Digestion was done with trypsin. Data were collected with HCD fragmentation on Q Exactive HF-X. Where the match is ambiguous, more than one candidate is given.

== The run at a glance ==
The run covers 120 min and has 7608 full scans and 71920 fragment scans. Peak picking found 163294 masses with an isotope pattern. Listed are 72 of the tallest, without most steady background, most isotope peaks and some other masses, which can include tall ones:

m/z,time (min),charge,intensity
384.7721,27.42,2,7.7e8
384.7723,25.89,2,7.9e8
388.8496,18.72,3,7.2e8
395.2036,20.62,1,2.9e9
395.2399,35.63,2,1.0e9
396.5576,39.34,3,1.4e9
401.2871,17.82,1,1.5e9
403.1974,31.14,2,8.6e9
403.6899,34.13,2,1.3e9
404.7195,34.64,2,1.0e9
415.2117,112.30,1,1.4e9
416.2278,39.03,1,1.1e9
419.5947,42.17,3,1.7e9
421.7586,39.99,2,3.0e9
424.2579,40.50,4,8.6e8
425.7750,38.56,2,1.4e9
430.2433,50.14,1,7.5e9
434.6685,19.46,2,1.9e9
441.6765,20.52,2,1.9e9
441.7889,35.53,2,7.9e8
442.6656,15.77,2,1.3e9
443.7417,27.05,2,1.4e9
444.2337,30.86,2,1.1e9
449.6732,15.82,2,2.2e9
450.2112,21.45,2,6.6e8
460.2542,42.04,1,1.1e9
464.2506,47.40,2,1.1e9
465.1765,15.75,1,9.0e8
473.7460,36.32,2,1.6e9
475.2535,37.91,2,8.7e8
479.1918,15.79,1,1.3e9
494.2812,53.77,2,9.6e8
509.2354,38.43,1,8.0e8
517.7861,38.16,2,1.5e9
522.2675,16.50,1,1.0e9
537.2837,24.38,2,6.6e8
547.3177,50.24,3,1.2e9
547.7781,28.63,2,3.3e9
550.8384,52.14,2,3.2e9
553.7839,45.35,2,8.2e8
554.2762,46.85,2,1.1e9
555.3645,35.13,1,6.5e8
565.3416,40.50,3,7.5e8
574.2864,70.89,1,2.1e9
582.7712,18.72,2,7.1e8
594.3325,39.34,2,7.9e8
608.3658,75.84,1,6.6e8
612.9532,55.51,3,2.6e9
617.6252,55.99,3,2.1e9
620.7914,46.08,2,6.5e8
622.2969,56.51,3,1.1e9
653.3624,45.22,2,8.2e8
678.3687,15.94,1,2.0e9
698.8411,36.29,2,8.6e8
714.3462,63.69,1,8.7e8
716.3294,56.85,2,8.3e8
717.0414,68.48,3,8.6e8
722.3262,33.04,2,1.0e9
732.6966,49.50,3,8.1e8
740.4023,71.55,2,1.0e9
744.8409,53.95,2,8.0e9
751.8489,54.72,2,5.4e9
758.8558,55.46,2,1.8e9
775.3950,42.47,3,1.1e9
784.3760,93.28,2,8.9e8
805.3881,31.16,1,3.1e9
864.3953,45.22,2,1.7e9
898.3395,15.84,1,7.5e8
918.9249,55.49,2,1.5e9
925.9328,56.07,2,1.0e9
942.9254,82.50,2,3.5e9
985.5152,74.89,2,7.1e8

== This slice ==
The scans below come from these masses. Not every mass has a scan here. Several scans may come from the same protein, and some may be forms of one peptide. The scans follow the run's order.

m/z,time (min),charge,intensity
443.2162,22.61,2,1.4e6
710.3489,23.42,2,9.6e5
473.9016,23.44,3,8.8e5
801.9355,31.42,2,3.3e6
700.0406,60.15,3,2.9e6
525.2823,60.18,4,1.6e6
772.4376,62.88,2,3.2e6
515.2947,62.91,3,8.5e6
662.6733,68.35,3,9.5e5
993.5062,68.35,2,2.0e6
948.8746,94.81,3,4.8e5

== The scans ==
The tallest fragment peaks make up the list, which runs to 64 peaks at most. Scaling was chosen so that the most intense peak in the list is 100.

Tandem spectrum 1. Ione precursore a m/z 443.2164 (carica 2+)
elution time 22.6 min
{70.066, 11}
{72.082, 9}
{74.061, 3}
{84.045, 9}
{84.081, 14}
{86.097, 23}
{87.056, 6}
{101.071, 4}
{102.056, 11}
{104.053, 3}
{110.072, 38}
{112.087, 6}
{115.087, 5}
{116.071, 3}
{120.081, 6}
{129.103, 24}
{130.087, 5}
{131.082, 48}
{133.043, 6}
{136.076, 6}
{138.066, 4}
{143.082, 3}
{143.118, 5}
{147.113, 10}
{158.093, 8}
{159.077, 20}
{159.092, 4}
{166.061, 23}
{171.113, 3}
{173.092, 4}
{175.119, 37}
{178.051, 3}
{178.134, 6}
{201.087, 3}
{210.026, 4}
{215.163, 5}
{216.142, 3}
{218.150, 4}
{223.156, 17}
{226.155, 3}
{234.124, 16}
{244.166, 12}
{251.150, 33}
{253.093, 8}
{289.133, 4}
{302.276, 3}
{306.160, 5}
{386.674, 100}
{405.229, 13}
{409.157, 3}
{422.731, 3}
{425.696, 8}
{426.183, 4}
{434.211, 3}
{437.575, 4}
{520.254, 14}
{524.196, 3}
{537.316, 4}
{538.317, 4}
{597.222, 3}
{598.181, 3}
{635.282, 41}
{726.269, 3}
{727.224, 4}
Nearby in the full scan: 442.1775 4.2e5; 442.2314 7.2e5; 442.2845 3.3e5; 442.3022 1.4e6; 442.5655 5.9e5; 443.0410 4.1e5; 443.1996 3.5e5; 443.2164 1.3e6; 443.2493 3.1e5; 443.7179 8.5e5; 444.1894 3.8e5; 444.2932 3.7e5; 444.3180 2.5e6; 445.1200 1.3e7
Rank 1: LHDDVMR (prob. 0.99)
Peak assignments:
- 72.082: immonium V
- 86.097: immonium L/I
- 104.053: immonium M
- 110.072: immonium H
- 112.087: immonium R-NH3
- 158.093: y1-NH3
- 175.119: y1
- 223.156: a2
- 251.150: b2
- 253.093: int HD
- 289.133: y2-NH3
- 306.160: y2
- 386.674: y6++
- 405.229: y3
- 434.211: p-H2O++
- 520.254: y4
- 635.282: y5

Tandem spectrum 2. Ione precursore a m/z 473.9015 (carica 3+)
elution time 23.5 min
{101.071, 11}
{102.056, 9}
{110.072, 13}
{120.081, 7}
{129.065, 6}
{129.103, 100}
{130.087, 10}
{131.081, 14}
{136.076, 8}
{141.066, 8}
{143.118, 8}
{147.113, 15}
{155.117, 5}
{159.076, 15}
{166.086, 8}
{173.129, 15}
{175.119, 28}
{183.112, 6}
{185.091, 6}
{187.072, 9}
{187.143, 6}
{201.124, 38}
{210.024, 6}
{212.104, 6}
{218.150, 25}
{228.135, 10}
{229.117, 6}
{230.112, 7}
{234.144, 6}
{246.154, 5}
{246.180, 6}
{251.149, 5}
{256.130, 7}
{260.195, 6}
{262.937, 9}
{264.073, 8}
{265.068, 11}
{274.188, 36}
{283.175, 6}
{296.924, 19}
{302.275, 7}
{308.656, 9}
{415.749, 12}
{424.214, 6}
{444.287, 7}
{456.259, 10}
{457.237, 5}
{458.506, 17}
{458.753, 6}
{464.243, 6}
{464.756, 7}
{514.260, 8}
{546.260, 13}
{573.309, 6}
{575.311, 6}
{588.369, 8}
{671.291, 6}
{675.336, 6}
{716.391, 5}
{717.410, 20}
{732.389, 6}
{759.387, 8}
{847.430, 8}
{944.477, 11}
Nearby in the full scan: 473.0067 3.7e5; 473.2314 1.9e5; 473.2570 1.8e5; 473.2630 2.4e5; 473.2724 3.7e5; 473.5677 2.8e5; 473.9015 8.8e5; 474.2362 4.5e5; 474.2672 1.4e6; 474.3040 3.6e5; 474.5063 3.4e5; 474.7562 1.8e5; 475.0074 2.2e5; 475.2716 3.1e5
Rank 1: GATVM(ox)PN(deam)GTGKDVR (prob. 0.85)
Peak assignments:
- 101.071: a2
- 129.065: b2
- 175.119: y1
- 212.104: b3-H2O
- 230.112: b3
- 274.188: y2
- 424.214: y8++
- 514.260: y10-CH4SO++
- 546.260: y10++
- 732.389: y7
- 847.430: y8
- 944.477: y9

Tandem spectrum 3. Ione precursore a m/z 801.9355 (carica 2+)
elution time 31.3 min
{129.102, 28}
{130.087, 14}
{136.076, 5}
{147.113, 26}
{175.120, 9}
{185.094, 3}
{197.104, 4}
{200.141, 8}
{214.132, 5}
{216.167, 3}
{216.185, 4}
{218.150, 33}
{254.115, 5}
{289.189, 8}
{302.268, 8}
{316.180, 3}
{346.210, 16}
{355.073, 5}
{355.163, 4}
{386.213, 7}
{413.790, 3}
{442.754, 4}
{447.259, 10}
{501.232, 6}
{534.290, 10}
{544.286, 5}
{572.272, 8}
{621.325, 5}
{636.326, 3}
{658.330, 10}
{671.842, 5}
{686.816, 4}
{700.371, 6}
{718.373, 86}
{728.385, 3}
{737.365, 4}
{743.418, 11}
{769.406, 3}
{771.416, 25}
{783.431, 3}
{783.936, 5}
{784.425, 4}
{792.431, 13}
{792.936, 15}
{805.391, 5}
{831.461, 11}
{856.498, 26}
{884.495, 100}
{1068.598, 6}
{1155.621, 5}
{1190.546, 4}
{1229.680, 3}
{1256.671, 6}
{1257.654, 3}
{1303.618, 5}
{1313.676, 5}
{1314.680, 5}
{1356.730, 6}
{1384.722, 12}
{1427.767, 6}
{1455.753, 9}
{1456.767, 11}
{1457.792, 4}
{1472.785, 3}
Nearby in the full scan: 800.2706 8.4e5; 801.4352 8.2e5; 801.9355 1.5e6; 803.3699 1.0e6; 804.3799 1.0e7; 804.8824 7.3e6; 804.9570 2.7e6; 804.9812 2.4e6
Rank 1: GR(me)AAALSMVPTSTGAAK (prob. 0.85)
Peak assignments:
- 129.102: y1-H2O
- 130.087: y1-NH3
- 147.113: y1
- 200.141: y2-H2O
- 218.150: y2
- 289.189: y3
- 346.210: y4
- 447.259: y5
- 534.290: y6
- 792.936: p-H2O++
- 831.461: y9
- 1257.654: b13
- 1314.680: b14
- 1456.767: b16

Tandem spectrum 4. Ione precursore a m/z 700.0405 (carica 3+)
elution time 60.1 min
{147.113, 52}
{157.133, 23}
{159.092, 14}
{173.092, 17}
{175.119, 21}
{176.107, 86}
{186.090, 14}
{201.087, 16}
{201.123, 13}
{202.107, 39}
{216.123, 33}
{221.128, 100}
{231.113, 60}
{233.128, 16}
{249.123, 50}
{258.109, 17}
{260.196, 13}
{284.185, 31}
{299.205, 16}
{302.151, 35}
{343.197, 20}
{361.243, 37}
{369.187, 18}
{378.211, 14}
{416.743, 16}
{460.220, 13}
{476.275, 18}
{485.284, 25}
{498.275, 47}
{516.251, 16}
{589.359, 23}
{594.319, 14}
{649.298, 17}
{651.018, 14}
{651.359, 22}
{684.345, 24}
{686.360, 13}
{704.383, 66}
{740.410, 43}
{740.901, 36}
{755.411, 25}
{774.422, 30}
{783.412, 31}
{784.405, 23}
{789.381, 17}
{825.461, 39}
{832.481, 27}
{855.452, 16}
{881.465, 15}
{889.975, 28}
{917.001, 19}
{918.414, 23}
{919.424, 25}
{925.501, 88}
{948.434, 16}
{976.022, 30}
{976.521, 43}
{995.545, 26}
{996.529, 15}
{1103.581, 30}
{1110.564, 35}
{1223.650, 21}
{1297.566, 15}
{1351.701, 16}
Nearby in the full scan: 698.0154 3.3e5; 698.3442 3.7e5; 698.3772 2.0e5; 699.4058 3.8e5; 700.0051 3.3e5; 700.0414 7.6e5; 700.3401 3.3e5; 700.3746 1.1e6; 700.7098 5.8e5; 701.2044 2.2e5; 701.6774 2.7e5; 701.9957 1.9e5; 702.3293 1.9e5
Rank 1: FTAEGVK(me)QIDYKDLDTLK (prob. 0.99)
Peak assignments:
- 147.113: y1
- 173.092: int TA
- 201.087: int AE
- 221.128: a2
- 231.113: b2-H2O
- 249.123: b2
- 258.109: int AEG
- 260.196: y2
- 302.151: b3-H2O
- 361.243: y3
- 416.743: y7++
- 476.275: y4
- 498.275: y8++
- 589.359: y5
- 651.018: y17+++
- 651.359: y17+++ M+1
- 686.360: y6-H2O
- 704.383: y6
- 825.461: y14++
- 832.481: y7
- 881.465: y15-NH3++
- 889.975: y15++
- 917.001: y16-NH3++
- 925.501: y16++
- 976.022: y17++
- 976.521: b17++
- 995.545: y8
- 1103.581: b10
- 1110.564: y9
- 1223.650: y10
- 1351.701: y11

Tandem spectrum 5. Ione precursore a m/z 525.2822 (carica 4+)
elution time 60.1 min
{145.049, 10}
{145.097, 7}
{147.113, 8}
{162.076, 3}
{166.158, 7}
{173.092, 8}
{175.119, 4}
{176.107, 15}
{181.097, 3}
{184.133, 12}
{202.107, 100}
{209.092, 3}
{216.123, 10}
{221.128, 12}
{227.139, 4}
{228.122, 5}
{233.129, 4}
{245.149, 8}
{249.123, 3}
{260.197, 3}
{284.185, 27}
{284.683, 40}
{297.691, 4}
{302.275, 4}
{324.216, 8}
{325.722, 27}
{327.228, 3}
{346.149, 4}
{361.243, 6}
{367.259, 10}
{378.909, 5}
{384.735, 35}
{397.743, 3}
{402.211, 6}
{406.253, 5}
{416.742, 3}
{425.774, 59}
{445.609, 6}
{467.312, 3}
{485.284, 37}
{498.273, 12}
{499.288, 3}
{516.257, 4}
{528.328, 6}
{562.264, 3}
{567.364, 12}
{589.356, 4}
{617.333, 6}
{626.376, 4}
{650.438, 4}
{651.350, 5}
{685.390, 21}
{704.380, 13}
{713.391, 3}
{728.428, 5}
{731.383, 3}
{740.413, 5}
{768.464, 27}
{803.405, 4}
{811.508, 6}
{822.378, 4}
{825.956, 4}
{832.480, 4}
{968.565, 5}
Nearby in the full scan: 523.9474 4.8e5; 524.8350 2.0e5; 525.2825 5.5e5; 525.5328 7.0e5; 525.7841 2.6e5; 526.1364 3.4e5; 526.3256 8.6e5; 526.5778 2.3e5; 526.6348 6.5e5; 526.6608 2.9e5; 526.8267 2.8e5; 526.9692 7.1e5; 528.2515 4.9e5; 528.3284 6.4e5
The same neutral mass as scan 4, in a different charge state and at about the same time. The peaks in common include scan 4's y1, y2, y3, y5, y6, y7, y7++ and y8++.
Rank 1: FTAEGVK(me)QIDYKDLDTLK (prob. 0.90)
Peak assignments:
- 147.113: y1
- 221.128: a2
- 249.123: b2
- 260.197: y2
- 361.243: y3
- 416.742: y7++
- 498.273: y8++
- 589.356: y5
- 617.333: y16+++
- 704.380: y6
- 803.405: b14-NH3++
- 832.480: y7

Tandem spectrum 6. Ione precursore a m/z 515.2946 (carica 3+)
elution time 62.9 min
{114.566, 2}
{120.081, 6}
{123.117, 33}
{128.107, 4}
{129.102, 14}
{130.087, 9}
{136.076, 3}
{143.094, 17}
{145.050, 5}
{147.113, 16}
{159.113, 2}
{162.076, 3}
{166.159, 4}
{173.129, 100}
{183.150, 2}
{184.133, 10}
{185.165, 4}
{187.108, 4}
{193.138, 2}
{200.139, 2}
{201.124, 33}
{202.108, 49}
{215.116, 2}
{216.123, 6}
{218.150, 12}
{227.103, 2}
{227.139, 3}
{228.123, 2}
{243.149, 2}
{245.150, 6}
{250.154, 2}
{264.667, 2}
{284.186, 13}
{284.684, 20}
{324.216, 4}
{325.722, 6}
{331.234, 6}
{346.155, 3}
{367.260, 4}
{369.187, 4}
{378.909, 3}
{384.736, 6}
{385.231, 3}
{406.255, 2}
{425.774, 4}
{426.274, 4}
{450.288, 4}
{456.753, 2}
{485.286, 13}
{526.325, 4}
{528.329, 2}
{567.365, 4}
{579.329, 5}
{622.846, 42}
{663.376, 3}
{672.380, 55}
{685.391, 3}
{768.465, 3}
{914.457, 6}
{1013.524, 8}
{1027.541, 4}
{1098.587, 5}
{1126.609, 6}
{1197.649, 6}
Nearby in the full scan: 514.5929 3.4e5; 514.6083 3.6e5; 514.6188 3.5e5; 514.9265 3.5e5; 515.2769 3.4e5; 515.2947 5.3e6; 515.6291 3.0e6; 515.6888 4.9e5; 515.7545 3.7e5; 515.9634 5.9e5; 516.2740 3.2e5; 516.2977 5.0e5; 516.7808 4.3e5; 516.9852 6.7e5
Rank 1: SLVSEEVRLAELAK (prob. 0.99)
Peak assignments:
- 129.102: y1-H2O
- 130.087: y1-NH3
- 147.113: y1
- 159.113: int VS-CO
- 173.129: a2
- 187.108: int VS
- 200.139: y2-H2O
- 201.124: b2
- 218.150: y2
- 331.234: y3
- 450.288: y8++
- 579.329: y10++
- 622.846: y11++
- 663.376: y12-H2O++
- 672.380: y12++

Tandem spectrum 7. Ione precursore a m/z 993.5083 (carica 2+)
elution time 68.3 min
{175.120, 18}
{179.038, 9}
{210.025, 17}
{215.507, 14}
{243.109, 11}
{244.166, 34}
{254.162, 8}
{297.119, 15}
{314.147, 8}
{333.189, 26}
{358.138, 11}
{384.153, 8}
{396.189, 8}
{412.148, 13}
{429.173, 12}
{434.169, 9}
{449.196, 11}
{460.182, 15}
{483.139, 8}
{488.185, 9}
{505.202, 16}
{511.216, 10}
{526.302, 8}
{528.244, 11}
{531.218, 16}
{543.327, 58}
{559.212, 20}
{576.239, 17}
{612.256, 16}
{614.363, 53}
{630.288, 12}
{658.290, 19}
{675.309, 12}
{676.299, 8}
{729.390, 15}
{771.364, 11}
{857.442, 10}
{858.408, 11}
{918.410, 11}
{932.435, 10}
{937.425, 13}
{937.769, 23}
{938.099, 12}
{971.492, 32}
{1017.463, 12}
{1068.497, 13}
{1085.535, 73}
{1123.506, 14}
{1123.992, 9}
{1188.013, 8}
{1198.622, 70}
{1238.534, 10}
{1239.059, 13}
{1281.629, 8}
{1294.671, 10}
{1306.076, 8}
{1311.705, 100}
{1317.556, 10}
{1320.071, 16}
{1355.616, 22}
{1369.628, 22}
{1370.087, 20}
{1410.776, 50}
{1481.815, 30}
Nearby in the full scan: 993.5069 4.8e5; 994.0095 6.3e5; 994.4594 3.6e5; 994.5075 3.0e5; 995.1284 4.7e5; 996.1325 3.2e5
Rank 1: FDGNAAVLLNNQDAPIGTR (prob. 0.99)
Peak assignments:
- 175.120: y1
- 243.109: int NQ
- 314.147: int GNAA
- 333.189: y3
- 358.138: int NQD
- 429.173: int NQDA
- 434.169: b4
- 488.185: b5-NH3
- 505.202: b5
- 526.302: y5-NH3
- 543.327: y5
- 559.212: b6-NH3
- 576.239: b6
- 614.363: y6
- 658.290: b7-NH3
- 675.309: b7
- 729.390: y7
- 771.364: b8-NH3
- 857.442: y8
- 971.492: y9
- 1068.497: y10-NH3
- 1085.535: y10
- 1198.622: y11
- 1294.671: y12-NH3
- 1311.705: y12
- 1355.616: b13-NH3
- 1410.776: y13
- 1481.815: y14

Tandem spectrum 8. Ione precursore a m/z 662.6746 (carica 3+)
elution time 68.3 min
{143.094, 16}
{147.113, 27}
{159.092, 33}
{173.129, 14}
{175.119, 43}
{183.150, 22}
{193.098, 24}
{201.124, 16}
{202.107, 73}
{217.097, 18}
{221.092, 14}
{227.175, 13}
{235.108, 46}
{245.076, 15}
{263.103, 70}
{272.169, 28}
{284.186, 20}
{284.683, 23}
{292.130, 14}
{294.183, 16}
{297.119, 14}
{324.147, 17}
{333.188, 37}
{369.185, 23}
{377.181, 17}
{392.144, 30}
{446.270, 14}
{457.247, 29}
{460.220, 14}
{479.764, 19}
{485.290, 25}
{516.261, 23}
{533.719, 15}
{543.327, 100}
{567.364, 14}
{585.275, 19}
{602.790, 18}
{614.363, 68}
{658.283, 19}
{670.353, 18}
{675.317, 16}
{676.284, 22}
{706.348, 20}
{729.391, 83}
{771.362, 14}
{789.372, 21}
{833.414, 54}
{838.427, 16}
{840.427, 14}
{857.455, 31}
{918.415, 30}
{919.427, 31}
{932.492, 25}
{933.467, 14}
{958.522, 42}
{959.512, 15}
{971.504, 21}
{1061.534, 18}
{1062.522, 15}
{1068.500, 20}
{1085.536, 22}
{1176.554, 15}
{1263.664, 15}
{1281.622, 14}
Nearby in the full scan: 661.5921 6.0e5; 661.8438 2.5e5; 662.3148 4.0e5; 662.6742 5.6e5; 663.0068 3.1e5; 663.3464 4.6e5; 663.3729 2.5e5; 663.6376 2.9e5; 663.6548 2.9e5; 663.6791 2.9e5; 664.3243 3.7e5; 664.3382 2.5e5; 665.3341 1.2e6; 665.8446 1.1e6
Same neutral mass as scan 7, in a different charge state and at about the same time. The peaks in common include scan 7's y1, y3, y5, y6, y7, y8, y9 and y10.
Rank 1: FDGNAAVLLNNQDAPIGTR (prob. 0.99)
Peak assignments:
- 175.119: y1
- 235.108: a2
- 263.103: b2
- 272.169: y5++
- 292.130: a3
- 333.188: y3
- 446.270: y4
- 543.327: y5
- 614.363: y6
- 658.283: b7-NH3
- 675.317: b7
- 729.391: y7
- 771.362: b8-NH3
- 840.427: y8-NH3
- 857.455: y8
- 971.504: y9
- 1068.500: y10-NH3
- 1085.536: y10

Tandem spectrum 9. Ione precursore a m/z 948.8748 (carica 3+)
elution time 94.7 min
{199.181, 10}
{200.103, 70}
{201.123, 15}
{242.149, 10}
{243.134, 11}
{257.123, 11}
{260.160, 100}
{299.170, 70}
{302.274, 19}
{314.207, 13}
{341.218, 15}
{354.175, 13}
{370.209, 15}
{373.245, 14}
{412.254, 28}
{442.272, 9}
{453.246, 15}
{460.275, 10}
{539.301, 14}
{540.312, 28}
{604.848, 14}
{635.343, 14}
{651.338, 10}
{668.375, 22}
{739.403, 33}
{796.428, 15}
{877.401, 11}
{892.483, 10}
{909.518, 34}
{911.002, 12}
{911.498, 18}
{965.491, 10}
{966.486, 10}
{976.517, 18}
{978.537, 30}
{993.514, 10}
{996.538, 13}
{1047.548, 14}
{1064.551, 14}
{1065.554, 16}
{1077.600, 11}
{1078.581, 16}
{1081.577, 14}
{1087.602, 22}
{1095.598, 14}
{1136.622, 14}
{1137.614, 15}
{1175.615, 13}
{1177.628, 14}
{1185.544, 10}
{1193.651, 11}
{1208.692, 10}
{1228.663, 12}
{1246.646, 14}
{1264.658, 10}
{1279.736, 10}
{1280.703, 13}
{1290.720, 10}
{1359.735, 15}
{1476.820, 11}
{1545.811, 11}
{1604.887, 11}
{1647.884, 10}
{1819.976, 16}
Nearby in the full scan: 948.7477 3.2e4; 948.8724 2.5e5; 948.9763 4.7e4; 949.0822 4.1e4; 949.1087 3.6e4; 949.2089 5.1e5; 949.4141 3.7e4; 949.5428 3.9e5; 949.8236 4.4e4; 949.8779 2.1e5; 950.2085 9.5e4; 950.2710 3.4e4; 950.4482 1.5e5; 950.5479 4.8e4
Rank 1: AQVLQQAGISVLAQANARPQQVLSLLQ (prob. 0.99)
Peak assignments:
- 200.103: b2
- 201.123: int IS
- 242.149: y2-H2O
- 243.134: y2-NH3
- 257.123: int QQ
- 260.160: y2
- 299.170: b3
- 314.207: int LSL
- 341.218: int QVL
- 354.175: int PQQ
- 370.209: int LQQ
- 373.245: y3
- 412.254: b4
- 442.272: y4-H2O
- 453.246: int PQQV
- 460.275: y4
- 540.312: b5
- 651.338: b6-NH3
- 668.375: b6
- 739.403: b7
- 796.428: b8
- 892.483: b9-NH3
- 909.518: b9
- 978.537: b10-H2O
- 996.538: b10
- 1077.600: b11-H2O
- 1078.581: b11-NH3
- 1095.598: b11
- 1136.622: b22++
- 1208.692: b12
- 1279.736: b13

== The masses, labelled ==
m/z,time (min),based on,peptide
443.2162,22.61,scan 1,LHDDVMR
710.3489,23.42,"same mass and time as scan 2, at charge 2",GATVM(ox)PN(deam)GTGKDVR
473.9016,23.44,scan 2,GATVM(ox)PN(deam)GTGKDVR
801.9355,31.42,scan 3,GR(me)AAALSMVPTSTGAAK
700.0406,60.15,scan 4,FTAEGVK(me)QIDYKDLDTLK
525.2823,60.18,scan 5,FTAEGVK(me)QIDYKDLDTLK
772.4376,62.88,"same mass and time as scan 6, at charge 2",SLVSEEVRLAELAK
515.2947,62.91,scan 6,SLVSEEVRLAELAK
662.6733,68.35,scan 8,FDGNAAVLLNNQDAPIGTR
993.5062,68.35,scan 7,FDGNAAVLLNNQDAPIGTR
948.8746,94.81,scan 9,AQVLQQAGISVLAQANARPQQVLSLLQ